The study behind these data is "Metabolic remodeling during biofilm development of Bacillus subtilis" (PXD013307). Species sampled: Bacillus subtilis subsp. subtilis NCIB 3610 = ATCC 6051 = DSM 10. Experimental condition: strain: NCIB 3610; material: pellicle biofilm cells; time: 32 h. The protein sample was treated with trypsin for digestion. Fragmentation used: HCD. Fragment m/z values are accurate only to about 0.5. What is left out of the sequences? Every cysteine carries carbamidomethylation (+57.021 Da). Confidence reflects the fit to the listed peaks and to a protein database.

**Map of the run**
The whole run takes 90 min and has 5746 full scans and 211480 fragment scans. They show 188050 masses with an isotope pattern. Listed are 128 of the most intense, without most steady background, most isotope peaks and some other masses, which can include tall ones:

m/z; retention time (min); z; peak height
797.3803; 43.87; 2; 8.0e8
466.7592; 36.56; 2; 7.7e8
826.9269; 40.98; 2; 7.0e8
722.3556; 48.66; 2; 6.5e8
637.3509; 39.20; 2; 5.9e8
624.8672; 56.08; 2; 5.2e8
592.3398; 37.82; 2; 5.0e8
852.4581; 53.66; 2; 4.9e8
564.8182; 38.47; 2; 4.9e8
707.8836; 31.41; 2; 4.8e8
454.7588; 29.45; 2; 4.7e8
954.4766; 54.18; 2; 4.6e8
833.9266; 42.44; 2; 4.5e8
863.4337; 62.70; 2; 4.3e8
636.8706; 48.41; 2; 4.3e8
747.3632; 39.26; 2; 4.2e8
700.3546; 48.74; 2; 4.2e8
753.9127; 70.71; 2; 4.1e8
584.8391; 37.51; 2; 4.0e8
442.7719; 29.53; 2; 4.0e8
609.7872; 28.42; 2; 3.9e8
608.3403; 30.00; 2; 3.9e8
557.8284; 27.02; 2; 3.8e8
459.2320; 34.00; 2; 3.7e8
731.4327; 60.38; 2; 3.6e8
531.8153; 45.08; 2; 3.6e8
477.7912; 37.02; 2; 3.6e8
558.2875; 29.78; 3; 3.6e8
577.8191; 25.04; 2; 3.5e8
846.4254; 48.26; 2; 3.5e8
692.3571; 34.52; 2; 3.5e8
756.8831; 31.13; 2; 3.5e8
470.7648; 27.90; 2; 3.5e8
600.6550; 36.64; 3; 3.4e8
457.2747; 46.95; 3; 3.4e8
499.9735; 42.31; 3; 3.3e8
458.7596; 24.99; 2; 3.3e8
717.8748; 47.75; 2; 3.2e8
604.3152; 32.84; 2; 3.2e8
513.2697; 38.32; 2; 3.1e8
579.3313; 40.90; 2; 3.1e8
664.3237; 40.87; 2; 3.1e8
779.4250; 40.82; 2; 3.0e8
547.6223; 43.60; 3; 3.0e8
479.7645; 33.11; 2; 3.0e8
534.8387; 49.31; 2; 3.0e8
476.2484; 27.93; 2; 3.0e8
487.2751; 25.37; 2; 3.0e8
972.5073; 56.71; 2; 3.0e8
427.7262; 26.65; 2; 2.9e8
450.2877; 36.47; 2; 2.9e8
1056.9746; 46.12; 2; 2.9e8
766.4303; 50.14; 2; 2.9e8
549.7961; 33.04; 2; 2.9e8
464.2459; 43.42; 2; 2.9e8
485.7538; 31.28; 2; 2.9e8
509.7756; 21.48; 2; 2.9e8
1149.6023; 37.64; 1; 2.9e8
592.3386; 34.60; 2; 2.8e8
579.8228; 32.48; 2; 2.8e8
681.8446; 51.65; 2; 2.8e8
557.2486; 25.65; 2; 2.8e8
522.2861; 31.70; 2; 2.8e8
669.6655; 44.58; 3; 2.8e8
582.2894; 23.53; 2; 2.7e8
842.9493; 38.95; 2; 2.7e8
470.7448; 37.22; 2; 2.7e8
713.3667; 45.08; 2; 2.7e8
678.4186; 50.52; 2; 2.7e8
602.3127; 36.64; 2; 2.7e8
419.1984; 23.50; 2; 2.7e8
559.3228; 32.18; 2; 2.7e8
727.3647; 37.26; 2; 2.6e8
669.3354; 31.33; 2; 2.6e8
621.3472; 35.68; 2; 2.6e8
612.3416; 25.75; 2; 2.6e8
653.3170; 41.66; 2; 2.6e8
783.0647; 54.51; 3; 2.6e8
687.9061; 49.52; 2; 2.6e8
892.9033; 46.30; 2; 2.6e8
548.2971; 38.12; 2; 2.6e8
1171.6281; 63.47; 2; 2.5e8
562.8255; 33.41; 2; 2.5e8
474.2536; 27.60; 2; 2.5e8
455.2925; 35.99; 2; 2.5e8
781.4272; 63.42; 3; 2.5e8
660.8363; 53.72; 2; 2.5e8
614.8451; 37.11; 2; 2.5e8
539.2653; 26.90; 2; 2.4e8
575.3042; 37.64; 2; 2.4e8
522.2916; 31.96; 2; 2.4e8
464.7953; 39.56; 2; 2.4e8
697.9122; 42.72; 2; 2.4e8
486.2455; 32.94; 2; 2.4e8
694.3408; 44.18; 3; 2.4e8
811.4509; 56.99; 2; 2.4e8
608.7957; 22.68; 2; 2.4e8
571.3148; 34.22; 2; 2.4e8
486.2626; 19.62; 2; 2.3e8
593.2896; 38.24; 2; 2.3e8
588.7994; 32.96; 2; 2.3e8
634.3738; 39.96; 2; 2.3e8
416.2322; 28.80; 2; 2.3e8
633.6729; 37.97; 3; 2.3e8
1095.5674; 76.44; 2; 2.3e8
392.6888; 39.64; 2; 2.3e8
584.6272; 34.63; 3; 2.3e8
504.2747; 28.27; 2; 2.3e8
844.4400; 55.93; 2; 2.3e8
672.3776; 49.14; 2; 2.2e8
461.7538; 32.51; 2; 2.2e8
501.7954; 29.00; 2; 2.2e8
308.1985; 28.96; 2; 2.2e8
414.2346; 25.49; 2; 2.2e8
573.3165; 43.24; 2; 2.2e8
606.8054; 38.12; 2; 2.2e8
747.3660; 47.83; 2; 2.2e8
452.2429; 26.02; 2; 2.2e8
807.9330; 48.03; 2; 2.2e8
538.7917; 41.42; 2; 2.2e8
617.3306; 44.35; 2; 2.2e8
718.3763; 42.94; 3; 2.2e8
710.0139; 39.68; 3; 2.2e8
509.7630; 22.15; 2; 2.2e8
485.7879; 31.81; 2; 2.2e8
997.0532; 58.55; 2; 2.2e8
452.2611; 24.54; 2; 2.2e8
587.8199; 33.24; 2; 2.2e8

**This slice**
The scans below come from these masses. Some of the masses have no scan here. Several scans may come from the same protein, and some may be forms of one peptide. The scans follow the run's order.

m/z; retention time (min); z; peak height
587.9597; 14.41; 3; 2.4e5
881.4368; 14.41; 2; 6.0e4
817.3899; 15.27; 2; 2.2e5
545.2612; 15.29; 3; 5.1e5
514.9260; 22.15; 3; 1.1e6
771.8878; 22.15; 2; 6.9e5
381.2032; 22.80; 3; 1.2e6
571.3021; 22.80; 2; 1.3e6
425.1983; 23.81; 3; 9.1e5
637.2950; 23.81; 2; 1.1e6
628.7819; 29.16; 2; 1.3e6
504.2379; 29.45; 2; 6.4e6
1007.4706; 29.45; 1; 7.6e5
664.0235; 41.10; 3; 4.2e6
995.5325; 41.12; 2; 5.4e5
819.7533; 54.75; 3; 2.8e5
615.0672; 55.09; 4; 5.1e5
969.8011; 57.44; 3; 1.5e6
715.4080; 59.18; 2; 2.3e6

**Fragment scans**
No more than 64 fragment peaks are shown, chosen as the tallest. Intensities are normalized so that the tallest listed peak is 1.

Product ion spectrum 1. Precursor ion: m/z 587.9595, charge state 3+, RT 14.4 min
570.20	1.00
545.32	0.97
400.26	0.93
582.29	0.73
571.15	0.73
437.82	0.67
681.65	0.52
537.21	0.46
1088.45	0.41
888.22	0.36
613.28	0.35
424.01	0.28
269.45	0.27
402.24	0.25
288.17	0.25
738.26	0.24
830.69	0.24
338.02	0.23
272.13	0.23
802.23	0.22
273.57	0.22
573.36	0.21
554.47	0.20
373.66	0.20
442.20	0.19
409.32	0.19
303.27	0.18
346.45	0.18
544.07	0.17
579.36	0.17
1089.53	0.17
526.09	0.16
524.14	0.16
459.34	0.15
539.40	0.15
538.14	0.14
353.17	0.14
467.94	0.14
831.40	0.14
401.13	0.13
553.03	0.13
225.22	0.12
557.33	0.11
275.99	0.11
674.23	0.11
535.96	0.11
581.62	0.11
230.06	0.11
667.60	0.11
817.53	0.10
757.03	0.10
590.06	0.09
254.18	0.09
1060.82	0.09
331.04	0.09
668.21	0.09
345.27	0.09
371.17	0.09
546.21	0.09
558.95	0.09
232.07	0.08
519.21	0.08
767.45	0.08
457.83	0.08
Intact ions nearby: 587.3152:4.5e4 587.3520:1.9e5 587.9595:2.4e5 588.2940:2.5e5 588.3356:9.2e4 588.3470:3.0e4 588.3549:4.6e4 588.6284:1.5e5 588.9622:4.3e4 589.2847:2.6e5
Annotation: 303.27 (y2 +RK); 400.26 (y3 +P); 537.21 (y4 +H); 674.23 (y5 +H); 402.24 (y6(2+) +E); 437.82 (y7(2+) +A); 802.23 (y13(2+)); 554.47 (y14(3+) +G); 288.17 (b3 +TGE); 888.22 (b8); 1088.45 (b10 +AE); 613.28 (b11(2+) +H); 519.21 (y4-18); 681.65 (y11(2+) or b12(2+)); 582.29 (precursor-18(3+)); 538.14 (y4 M+1); 1089.53 (b10 M+1)
Candidate: TGEISREDAEHHPRK (firm)
Protein: Protein phosphatase PrpC (prpC, O34779)

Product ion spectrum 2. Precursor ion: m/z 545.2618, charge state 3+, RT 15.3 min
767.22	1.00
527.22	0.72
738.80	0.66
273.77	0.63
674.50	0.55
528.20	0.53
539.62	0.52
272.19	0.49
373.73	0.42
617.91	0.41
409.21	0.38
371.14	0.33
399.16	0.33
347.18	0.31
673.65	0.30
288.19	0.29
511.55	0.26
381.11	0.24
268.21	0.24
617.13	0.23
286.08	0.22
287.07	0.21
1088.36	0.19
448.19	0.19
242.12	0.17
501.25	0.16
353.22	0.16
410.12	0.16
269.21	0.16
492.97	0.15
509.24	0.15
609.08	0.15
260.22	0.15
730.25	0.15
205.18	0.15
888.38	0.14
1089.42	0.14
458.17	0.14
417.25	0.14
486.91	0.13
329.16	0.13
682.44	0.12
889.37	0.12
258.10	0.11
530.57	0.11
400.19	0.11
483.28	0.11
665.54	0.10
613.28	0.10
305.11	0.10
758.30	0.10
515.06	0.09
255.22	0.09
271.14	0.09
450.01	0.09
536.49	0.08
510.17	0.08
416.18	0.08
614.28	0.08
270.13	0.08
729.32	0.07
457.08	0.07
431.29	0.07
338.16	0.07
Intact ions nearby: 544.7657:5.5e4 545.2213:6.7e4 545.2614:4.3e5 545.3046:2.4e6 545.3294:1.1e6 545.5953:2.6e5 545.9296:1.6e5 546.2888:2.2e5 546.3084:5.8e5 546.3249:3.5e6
Compared with scan 1, the neutral mass is about 128.09 Da lighter. Shared peaks include that scan's b3, b8, b10 and b11(2+). Shifted by that mass, divided by the ion's charge: scan 1's y3 to 272.19 (y2 here), y4 to 409.21 (y3 here), y6(2+) to 338.16 (y5(2+) here), y7(2+) to 373.73 (y6(2+) here).
Annotation: 272.19 (y2 +PR); 409.21 (y3 +H); 205.18 (y3(2+)); 273.77 (y4(2+) +H); 338.16 (y5(2+) +E); 373.73 (y6(2+) +A); 431.29 (y7(2+) +D); 738.80 (y12(2+)); 767.22 (y13(2+) +G); 288.19 (b3 +TGE); 888.38 (b8); 1088.36 (b10 +AE); 613.28 (b11(2+) +H); 730.25 (b13(2+) +HP); 255.22 (y2-17); 260.22 (a3); 539.62 (precursor-18(3+)); 1089.42 (b10 M+1)
Candidate: TGEISREDAEHHPR (firm)
Protein: Protein phosphatase PrpC (prpC, O34779)

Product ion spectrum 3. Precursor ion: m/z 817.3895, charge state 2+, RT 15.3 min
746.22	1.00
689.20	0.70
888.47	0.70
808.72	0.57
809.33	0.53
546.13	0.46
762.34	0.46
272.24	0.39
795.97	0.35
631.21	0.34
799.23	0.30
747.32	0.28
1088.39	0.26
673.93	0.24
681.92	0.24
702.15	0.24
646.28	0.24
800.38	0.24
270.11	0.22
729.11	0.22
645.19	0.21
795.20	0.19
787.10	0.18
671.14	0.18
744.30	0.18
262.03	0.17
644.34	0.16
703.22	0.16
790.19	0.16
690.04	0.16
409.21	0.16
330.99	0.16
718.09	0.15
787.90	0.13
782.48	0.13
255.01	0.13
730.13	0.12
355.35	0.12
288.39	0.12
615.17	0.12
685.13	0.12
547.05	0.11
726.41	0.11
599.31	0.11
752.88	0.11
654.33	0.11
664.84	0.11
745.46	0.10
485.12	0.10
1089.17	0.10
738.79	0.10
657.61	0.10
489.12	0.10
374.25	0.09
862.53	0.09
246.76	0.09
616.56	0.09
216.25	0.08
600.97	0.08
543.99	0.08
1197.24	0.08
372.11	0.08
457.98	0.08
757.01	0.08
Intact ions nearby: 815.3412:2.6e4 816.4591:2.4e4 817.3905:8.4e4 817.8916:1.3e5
Same neutral mass as scan 2, in a different charge state and at about the same time. Recurring here: scan 2's b8, b10, y2 and y3.
Annotation: 272.24 (y2 +PR); 409.21 (y3 +H); 546.13 (y4 +H); 746.22 (y6 +AE); 673.93 (y11(2+)); 644.34 (b6); 888.47 (b8 +ED); 1088.39 (b10 +AE); 255.01 (y2-17); 270.11 (b3-18); 808.72 (precursor-18(2+)); 809.33 (precursor-17(2+)); 547.05 (y4 M+1); 747.32 (y6 M+1)
Candidate: TGEISREDAEHHPR (firm)
Protein: Protein phosphatase PrpC (prpC, O34779)

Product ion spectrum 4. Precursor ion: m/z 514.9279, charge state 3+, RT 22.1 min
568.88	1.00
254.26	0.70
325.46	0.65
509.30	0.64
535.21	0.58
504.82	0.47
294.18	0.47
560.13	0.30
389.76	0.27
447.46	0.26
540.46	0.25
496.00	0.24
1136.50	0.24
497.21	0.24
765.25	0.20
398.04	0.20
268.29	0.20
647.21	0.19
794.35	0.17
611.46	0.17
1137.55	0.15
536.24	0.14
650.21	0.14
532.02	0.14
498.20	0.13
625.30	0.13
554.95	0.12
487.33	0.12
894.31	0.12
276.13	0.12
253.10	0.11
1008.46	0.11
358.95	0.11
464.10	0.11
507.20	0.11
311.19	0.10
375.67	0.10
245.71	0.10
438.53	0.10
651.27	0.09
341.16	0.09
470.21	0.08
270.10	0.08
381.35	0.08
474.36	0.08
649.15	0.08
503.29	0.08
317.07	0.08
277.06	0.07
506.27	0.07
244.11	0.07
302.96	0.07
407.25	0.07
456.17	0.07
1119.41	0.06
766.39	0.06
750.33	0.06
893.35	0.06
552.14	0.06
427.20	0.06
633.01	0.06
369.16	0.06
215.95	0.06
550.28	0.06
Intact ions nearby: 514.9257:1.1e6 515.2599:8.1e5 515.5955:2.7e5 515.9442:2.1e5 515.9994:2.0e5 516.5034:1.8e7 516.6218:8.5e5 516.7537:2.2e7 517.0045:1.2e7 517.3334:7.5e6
Annotation: 294.18 (y2 +FK); 407.25 (y3 +I); 464.10 (y4 +G); 650.21 (y6 +DA); 765.25 (y7 +D); 894.31 (y8 +E); 270.10 (b2 +IR); 398.04 (b3 +Q); 649.15 (b5 +HN); 389.76 (b6(2+) +E); 893.35 (b7 +D); 540.46 (b9(2+) +DA); 1136.50 (b10 +G); 568.88 (b10(2+)); 625.30 (b11(2+) +I); 276.13 (y2-18); 253.10 (b2-17); 1119.41 (b10-17); 507.20 (a4); 268.29 (b4(2+) or y5(2+)); 325.46 (y6(2+) or b5(2+)); 447.46 (b7(2+) or y8(2+)); 504.82 (y9(2+) or b8(2+)); 535.21 (y5 or b4); 560.13 (b10-18(2+) or b10-17(2+)); 1008.46 (y9 or b8); 766.39 (y7 M+1); 1137.55 (b10 M+1)
Candidate: IRQHNEDDAGIFK (firm)
Protein: Protein phosphatase PrpC (prpC, O34779)

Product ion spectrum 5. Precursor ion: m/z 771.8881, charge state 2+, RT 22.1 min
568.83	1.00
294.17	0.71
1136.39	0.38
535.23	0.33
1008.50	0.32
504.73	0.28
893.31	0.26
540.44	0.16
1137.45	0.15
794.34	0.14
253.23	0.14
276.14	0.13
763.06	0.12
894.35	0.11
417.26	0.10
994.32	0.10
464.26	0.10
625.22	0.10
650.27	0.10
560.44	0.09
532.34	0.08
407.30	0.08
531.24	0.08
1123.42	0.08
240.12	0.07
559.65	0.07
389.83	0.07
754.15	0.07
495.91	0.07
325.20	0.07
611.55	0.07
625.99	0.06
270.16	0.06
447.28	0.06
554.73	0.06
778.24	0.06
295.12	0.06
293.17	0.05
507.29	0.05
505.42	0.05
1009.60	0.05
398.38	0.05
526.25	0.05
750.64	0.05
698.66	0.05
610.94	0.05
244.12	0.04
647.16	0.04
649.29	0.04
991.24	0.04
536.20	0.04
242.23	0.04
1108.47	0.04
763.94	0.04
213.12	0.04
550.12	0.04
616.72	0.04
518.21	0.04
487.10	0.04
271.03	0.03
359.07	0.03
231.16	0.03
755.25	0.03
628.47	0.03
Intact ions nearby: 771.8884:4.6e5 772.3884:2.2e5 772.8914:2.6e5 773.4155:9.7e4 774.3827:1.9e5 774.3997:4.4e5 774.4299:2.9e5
Same neutral mass as scan 4, in a different charge state and at about the same time. The peaks in common include scan 4's b10, b10(2+), b11(2+), y2, y3, y4, y6 and y8.
Annotation: 294.17 (y2 +FK); 407.30 (y3 +I); 464.26 (y4 +G); 650.27 (y6 +DA); 894.35 (y8 +ED); 1008.50 (y9 +N); 270.16 (b2 +IR); 649.29 (b5 +QHN); 778.24 (b6 +E); 893.31 (b7 +D); 540.44 (b9(2+) +DA); 1136.39 (b10 +G); 568.83 (b10(2+)); 625.22 (b11(2+) +I); 276.14 (y2-18); 253.23 (b2-17); 242.23 (a2); 507.29 (a4); 1108.47 (a10); 504.73 (y9(2+) or b8(2+)); 535.23 (y5 or b4); 763.06 (precursor-18(2+)); 1009.60 (y9 M+1); 1137.45 (b10 M+1)
Candidate: IRQHNEDDAGIFK (firm)
Protein: Protein phosphatase PrpC (prpC, O34779)

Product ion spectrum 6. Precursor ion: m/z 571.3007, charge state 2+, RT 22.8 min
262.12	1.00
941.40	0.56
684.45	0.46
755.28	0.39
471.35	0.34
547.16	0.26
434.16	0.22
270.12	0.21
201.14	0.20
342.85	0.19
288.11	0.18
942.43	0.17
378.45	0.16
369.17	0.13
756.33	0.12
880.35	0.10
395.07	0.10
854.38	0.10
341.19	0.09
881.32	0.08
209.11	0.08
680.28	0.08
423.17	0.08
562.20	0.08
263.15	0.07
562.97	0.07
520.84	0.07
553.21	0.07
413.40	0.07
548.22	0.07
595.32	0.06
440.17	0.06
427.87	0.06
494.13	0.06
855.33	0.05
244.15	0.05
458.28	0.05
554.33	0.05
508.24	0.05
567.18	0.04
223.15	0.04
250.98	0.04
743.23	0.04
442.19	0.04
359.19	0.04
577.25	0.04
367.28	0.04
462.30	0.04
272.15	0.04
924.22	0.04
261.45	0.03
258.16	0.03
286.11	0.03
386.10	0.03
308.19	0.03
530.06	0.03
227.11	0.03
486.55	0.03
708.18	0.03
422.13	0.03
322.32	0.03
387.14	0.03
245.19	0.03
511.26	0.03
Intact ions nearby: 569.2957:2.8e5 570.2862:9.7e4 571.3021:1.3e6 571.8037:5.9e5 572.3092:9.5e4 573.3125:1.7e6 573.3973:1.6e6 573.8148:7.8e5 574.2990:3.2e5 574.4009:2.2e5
Annotation: 262.12 (y2 +SR); 434.16 (y4 +GD); 547.16 (y5 +I); 684.45 (y6 +H); 342.85 (y6(2+)); 755.28 (y7 +A); 378.45 (y7(2+)); 854.38 (y8 +V); 941.40 (y9 +S); 471.35 (y9(2+)); 201.14 (b2 +TV); 288.11 (b3 +S); 458.28 (b5 +VA); 595.32 (b6 +H); 880.35 (b9 +IGD); 244.15 (y2-18); 270.12 (b3-18); 369.17 (b4-18); 440.17 (b5-18); 577.25 (b6-18); 548.22 (y5 M+1); 756.33 (y7 M+1); 855.33 (y8 M+1); 942.43 (y9 M+1)
Candidate: TVSVAHIGDSR (firm)
Protein: Protein phosphatase PrpC (prpC, O34779)

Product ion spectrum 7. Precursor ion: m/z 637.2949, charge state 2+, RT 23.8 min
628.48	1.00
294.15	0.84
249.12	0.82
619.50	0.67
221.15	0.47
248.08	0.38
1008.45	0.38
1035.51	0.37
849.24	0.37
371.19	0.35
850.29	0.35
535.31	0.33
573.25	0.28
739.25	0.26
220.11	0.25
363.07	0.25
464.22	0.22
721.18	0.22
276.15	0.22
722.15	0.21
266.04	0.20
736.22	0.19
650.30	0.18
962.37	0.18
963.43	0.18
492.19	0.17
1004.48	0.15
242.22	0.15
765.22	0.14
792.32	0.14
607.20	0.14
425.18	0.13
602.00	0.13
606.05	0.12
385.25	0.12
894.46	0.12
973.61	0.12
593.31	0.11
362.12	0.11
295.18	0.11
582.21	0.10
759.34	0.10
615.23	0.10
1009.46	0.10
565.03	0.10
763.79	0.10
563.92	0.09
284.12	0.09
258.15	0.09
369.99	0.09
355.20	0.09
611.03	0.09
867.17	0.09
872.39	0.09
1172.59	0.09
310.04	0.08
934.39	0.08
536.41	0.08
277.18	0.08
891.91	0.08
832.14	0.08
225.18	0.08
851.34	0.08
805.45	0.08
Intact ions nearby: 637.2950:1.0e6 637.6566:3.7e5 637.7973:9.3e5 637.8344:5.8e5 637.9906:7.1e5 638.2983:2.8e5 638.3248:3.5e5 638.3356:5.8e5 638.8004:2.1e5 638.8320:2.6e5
Against scan 5, the neutral mass is about 269.19 Da lighter. The peaks in common include that scan's y2, y4, y6, y8 and y9. Moved by the same mass: scan 5's b10 to 867.17 (b8 here).
Annotation: 294.15 (y2 +FK); 464.22 (y4 +GI); 535.31 (y5 +A); 650.30 (y6 +D); 765.22 (y7 +D); 894.46 (y8 +E); 1008.45 (y9 +N); 573.25 (y10(2+) +H); 266.04 (b2 +QH); 739.25 (b6); 867.17 (b8 +AG); 276.15 (y2-18); 248.08 (b2-18); 249.12 (b2-17); 362.12 (b3-18); 363.07 (b3-17); 492.19 (b4-17); 607.20 (b5-17); 721.18 (b6-18); 792.32 (b7-18); 849.24 (b8-18); 962.37 (b9-18); 628.48 (precursor-18(2+)); 536.41 (y5 M+1); 1009.46 (y9 M+1)
Candidate: QHNEDDAGIFK (firm)
Protein: Protein phosphatase PrpC (prpC, O34779)

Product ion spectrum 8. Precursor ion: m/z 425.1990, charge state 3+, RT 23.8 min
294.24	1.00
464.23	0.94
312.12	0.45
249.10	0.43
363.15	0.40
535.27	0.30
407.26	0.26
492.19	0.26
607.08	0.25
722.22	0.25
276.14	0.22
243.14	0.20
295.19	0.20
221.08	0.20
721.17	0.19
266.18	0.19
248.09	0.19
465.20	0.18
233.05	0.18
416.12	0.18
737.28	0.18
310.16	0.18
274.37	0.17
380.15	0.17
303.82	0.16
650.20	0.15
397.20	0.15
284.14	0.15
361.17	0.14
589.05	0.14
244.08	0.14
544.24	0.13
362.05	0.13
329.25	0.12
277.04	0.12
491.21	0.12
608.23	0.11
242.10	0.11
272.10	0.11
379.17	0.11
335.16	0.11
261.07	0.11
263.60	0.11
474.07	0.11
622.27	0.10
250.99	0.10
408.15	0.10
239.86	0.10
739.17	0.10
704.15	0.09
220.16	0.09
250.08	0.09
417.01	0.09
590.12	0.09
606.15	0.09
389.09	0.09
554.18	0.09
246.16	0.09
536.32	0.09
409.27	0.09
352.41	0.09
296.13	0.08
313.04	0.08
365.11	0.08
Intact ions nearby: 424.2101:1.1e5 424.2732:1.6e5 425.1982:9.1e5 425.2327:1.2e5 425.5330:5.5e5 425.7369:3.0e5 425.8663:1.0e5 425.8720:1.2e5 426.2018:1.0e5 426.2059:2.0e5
The same neutral mass as scan 7, at another charge and at about the same time. Recurring here: scan 7's b2, b6, y2, y4 and y5.
Annotation: 294.24 (y2 +FK); 407.26 (y3 +I); 464.23 (y4 +G); 535.27 (y5 +A); 266.18 (b2 +QH); 380.15 (b3 +N); 739.17 (b6 +EDD); 276.14 (y2-18); 248.09 (b2-18); 249.10 (b2-17); 363.15 (b3-17); 492.19 (b4-17); 408.15 (y3 M+1); 465.20 (y4 M+1); 536.32 (y5 M+1)
Candidate: QHNEDDAGIFK (firm)
Protein: Protein phosphatase PrpC (prpC, O34779)

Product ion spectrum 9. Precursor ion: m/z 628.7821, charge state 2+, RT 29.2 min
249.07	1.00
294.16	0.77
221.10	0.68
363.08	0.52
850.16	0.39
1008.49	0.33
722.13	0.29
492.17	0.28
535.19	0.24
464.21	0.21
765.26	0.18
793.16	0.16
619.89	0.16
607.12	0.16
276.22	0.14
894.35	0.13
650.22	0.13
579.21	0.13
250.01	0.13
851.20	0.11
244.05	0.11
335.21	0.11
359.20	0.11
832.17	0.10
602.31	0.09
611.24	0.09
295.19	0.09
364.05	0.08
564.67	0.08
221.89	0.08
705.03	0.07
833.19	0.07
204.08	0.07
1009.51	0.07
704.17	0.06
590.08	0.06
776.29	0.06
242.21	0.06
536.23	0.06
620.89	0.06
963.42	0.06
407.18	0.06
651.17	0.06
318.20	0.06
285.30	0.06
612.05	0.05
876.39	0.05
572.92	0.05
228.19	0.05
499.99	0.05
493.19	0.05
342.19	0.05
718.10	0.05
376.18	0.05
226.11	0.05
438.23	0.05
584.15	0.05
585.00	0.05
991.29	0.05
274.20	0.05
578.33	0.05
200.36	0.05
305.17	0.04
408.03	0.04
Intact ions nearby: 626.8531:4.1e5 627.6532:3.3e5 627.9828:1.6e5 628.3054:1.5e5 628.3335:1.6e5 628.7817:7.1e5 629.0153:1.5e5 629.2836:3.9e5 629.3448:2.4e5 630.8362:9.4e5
Compared with scan 8, the neutral mass is about 17.03 Da lighter. The peaks in common include scan 8's y2, y3, y4 and y5. Moved by the same mass: that scan's b2 to 249.07, b3 to 363.08, b6 to 722.13.
Annotation: 294.16 (y2 +FK); 407.18 (y3 +I); 464.21 (y4 +G); 535.19 (y5 +A); 650.22 (y6 +D); 765.26 (y7 +D); 894.35 (y8 +E); 1008.49 (y9 +N); 249.07 (b2 +(-17.03)-QH); 363.08 (b3 +N); 492.17 (b4 +E); 607.12 (b5 +D); 722.13 (b6 +D); 793.16 (b7 +A); 850.16 (b8 +G); 963.42 (b9 +I); 876.39 (y8-18); 991.29 (y9-17); 590.08 (b5-17); 704.17 (b6-18); 832.17 (b8-18); 221.10 (a2); 335.21 (a3); 619.89 (precursor-18(2+)); 364.05 (b3 M+1); 493.19 (b4 M+1); 536.23 (y5 M+1); 651.17 (y6 M+1); 851.20 (b8 M+1); 1009.51 (y9 M+1)
Candidate: (-17.03)-QHNEDDAGIFK (firm)
Protein: Protein phosphatase PrpC (prpC, O34779)

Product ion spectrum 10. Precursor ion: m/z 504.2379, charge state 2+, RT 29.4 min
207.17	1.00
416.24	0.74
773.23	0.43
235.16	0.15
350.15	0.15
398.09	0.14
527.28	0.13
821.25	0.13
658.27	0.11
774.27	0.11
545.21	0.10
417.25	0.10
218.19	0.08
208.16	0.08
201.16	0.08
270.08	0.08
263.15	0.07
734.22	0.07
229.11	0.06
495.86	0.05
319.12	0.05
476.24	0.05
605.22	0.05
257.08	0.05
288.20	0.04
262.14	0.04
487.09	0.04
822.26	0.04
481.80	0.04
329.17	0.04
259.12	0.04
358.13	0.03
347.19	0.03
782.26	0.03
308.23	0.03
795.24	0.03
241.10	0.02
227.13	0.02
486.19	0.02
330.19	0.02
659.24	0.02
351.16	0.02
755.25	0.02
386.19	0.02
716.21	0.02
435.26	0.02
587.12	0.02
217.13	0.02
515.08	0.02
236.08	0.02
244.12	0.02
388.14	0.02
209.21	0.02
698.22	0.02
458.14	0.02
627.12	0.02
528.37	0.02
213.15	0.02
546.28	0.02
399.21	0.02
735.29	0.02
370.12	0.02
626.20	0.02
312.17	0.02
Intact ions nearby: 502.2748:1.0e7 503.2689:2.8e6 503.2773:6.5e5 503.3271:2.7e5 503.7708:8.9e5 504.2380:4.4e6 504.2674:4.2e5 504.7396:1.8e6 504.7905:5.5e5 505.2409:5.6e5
Annotation: 262.14 (y2 +DK); 319.12 (y3 +G); 416.24 (y4 +P); 545.21 (y5 +E); 658.27 (y6 +I); 773.23 (y7 +D); 235.16 (b2 +SF); 350.15 (b3 +D); 398.09 (y4-18); 527.28 (y5-18); 755.25 (y7-18); 207.17 (a2); 351.16 (b3 M+1); 417.25 (y4 M+1); 528.37 (y5-18 M+1); 546.28 (y5 M+1); 659.24 (y6 M+1); 774.27 (y7 M+1)
Candidate: SFDIEPGDK (firm)
Protein: Protein phosphatase PrpC (prpC, O34779)

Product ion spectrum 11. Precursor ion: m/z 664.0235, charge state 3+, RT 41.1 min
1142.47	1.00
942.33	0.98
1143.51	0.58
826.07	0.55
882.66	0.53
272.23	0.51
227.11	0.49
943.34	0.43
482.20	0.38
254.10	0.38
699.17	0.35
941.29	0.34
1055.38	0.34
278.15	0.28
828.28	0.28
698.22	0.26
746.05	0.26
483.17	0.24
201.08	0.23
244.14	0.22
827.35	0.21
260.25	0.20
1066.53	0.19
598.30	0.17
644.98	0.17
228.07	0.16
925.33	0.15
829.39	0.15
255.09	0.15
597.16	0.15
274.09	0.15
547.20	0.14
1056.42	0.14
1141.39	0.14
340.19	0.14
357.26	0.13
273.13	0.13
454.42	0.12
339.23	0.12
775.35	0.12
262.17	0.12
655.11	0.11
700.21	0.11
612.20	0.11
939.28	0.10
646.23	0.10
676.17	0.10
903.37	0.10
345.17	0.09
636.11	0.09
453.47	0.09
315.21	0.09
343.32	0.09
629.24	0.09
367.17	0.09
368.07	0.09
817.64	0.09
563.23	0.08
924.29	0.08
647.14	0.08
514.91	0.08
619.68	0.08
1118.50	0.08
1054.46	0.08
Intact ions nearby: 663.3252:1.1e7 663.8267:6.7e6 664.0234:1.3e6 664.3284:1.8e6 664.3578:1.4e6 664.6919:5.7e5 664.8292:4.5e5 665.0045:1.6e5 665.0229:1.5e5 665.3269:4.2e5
Annotation: 260.25 (y2 +LK); 547.20 (y5 +GTE); 676.17 (y6 +E); 775.35 (y7 +V); 903.37 (y8 +K); 1118.50 (y10 +TN); 644.98 (y12(2+) +GL); 746.05 (y14(2+) +SD); 826.07 (y15(2+) +C); 882.66 (y16(2+) +L); 939.28 (y17(2+) +L); 227.11 (b2 +LL); 340.19 (b3 +L)
Candidate: LLLCSDGLTNKVEGTELK (firm)
Protein: Protein phosphatase PrpC (prpC, O34779)

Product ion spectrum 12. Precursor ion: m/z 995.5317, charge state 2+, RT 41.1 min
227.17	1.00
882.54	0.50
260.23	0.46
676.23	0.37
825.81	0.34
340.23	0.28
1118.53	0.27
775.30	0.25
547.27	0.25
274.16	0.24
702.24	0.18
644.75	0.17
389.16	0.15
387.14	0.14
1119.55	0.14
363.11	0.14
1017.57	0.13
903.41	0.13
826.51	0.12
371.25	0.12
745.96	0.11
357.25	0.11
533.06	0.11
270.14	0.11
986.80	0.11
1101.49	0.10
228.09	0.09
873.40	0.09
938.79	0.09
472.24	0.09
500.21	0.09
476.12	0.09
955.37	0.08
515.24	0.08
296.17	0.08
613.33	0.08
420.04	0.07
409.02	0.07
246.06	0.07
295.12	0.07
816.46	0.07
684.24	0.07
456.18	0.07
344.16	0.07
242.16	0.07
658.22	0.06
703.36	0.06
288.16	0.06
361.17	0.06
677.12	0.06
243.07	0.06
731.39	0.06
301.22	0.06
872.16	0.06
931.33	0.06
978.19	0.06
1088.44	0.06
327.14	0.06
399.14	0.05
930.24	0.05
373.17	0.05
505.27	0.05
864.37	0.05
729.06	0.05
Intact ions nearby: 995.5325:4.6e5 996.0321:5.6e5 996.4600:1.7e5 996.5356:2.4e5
The same neutral mass as scan 11, in a different charge state and at about the same time. Shared peaks include that scan's y6, y7, y8, y10, y12(2+), y14(2+), y15(2+) and y16(2+).
Annotation: 260.23 (y2 +LK); 389.16 (y3 +E); 547.27 (y5 +GT); 676.23 (y6 +E); 775.30 (y7 +V); 903.41 (y8 +K); 1017.57 (y9 +N); 1118.53 (y10 +T); 644.75 (y12(2+) +GL); 745.96 (y14(2+) +SD); 825.81 (y15(2+) +C); 882.54 (y16(2+) +L); 227.17 (b2 +LL); 340.23 (b3 +L); 500.21 (b4 +C); 702.24 (b6 +SD); 242.16 (y2-18); 371.25 (y3-18); 658.22 (y6-18); 1101.49 (y10-17); 873.40 (y16-18(2+)); 684.24 (b6-18); 955.37 (b9-18); 731.39 (a7); 472.24 (a4 or y4-18); 677.12 (y6 M+1); 703.36 (b6 M+1); 1119.55 (y10 M+1)
Candidate: LLLCSDGLTNKVEGTELK (firm)
Protein: Protein phosphatase PrpC (prpC, O34779)

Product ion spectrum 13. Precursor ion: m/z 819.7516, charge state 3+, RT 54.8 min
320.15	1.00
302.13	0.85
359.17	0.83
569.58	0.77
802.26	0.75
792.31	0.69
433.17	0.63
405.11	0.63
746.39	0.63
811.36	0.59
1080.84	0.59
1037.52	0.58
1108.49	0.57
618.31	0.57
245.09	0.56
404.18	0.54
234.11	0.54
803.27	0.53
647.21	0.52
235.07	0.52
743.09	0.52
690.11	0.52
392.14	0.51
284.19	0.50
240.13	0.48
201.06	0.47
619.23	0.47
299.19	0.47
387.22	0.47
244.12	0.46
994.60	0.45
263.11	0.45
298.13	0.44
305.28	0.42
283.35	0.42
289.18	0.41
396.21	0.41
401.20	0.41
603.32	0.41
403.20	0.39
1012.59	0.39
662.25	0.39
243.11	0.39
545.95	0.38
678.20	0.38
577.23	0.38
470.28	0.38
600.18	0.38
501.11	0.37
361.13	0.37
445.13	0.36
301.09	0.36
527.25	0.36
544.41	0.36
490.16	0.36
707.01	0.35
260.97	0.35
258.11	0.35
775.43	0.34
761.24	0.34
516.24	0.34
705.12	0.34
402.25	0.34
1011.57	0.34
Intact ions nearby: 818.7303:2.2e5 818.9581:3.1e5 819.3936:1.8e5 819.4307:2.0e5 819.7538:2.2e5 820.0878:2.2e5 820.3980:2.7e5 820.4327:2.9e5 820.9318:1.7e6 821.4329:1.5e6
Annotation: 234.11 (y2 +SK); 404.18 (y4 +VA); 647.21 (y7 +AGD); 1011.57 (y11); 600.18 (y13(2+) +GM); 743.09 (y16(2+) +VAD); 792.31 (y17(2+) +V); 301.09 (b3 +GKD); 577.23 (b5 +EF); 690.11 (b6 +I)
Candidate: GKDEFILAVVADGMGGHLAGDVASK (firm)
Protein: Protein phosphatase PrpC (prpC, O34779)

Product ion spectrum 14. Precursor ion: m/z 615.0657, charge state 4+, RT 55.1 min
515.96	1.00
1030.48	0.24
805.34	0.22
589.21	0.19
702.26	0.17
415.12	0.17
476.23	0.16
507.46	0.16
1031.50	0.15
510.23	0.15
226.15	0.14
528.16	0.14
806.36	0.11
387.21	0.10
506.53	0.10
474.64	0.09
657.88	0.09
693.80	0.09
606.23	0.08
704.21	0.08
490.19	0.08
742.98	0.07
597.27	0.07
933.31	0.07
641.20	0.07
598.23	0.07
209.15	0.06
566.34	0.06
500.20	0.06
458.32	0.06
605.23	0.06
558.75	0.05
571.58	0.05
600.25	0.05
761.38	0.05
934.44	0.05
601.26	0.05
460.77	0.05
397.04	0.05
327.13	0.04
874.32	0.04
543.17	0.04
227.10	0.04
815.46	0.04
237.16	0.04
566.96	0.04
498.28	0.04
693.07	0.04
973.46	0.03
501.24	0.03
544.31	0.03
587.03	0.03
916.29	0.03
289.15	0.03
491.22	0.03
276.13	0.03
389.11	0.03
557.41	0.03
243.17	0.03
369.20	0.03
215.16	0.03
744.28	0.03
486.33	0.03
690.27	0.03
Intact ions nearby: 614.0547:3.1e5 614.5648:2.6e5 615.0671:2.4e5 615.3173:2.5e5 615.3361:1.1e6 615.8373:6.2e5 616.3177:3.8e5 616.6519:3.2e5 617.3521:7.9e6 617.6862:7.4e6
Same neutral mass as scan 13, at another charge and at about the same time. The peaks in common include that scan's b6, y13(2+) and y16(2+).
Annotation: 506.53 (y11(2+)); 600.25 (y13(2+) +GM); 657.88 (y14(2+) +D); 693.80 (y15(2+) +A); 742.98 (y16(2+) +V); 690.27 (b6); 874.32 (b8 +LA); 973.46 (b9 +V); 387.21 (y4-17)
Candidate: GKDEFILAVVADGMGGHLAGDVASK (good)
Protein: Protein phosphatase PrpC (prpC, O34779)

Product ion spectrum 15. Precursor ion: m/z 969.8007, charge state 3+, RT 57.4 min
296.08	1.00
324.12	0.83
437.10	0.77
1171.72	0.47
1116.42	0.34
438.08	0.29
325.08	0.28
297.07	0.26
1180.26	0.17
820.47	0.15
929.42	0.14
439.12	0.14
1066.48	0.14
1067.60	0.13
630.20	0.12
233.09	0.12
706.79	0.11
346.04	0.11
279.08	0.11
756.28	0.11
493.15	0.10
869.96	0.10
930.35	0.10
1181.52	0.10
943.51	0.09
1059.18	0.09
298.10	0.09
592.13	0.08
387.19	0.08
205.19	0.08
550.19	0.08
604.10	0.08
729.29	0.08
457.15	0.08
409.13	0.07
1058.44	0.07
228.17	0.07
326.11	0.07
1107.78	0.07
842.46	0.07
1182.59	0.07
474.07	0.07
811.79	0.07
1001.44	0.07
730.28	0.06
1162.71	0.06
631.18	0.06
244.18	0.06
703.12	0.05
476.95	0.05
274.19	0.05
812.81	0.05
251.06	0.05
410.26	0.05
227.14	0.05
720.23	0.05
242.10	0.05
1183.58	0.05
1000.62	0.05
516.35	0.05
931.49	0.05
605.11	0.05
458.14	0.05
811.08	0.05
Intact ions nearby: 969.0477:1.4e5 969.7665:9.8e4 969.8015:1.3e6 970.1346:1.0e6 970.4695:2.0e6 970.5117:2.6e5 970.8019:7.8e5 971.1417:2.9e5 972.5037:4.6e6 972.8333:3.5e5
Annotation: 274.19 (y2 +VR); 387.19 (y3 +L); 516.35 (y4 +E); 630.20 (y5 +N); 729.29 (y6 +V); 842.46 (y7 +L); 929.42 (y8 +S); 1066.48 (y9 +H); 1181.52 (y10 +D); 706.79 (y12(2+) +TE); 756.28 (y13(2+) +V); 1000.62 (y17(2+)); 1058.44 (y18(2+) +D); 324.12 (b2 +CY); 437.10 (b3 +L); 550.19 (b4 +L); 296.08 (a2); 409.13 (a3); 438.08 (b3 M+1); 631.18 (y5 M+1); 930.35 (y8 M+1); 1182.59 (y10 M+1)
Candidate: CYLLQDDDFVQVTEDHSLVNELVR (firm)
Protein: Protein phosphatase PrpC (prpC, O34779)

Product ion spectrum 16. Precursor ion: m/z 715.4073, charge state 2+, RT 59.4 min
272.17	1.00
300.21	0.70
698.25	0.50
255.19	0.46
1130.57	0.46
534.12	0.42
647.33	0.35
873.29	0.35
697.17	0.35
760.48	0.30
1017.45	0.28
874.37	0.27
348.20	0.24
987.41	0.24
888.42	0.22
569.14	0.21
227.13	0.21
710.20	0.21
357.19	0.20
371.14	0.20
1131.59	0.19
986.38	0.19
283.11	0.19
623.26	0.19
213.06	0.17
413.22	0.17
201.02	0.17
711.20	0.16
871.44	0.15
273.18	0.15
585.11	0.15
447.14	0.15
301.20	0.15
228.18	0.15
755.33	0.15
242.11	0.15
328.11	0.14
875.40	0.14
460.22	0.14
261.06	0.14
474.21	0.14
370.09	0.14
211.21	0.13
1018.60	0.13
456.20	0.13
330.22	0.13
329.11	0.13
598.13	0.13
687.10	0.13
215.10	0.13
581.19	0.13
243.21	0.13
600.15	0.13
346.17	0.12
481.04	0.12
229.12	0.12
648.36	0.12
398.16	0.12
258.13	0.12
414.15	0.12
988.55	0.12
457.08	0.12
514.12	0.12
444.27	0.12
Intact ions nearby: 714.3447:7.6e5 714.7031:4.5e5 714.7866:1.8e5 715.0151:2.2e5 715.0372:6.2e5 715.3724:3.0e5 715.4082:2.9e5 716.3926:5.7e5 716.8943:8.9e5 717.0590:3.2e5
Annotation: 348.20 (y3 +NSK); 447.14 (y4 +V); 534.12 (y5 +S); 647.33 (y6 +L); 760.48 (y7 +I); 888.42 (y8 +Q); 1017.45 (y9 +E); 1130.57 (y10 +I); 300.21 (b2 +WL); 413.22 (b3 +I); 330.22 (y3-18); 871.44 (y8-17); 272.17 (a2); 648.36 (y6 M+1); 1018.60 (y9 M+1); 1131.59 (y10 M+1)
Candidate: WLIEQILSVNSK (firm)
Protein: Protein phosphatase PrpC (prpC, O34779)

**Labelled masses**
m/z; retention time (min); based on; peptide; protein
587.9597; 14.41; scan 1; TGEISREDAEHHPRK; prpC
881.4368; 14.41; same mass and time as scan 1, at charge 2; TGEISREDAEHHPRK; prpC
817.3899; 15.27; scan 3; TGEISREDAEHHPR; prpC
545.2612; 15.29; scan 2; TGEISREDAEHHPR; prpC
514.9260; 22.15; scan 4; IRQHNEDDAGIFK; prpC
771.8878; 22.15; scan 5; IRQHNEDDAGIFK; prpC
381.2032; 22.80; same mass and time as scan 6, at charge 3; TVSVAHIGDSR; prpC
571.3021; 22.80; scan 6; TVSVAHIGDSR; prpC
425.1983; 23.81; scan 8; QHNEDDAGIFK; prpC
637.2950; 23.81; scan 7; QHNEDDAGIFK; prpC
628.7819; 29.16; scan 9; (-17.03)-QHNEDDAGIFK; prpC
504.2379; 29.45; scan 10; SFDIEPGDK; prpC
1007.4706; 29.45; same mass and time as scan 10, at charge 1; SFDIEPGDK; prpC
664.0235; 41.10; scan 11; LLLCSDGLTNKVEGTELK; prpC
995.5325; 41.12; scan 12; LLLCSDGLTNKVEGTELK; prpC
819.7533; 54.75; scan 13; GKDEFILAVVADGMGGHLAGDVASK; prpC
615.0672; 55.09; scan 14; GKDEFILAVVADGMGGHLAGDVASK; prpC
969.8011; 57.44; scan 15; CYLLQDDDFVQVTEDHSLVNELVR; prpC
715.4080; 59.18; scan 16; WLIEQILSVNSK; prpC

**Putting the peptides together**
- Scans 1, 2, 3, 4, 5, 6, 7, 8, 9, 10, 11, 12, 13, 14, 15 and 16: 10 peptides of Protein phosphatase PrpC (prpC, O34779). These scans cover residues 12-49, 75-86, 113-162 and 181-207 of its 254 residues.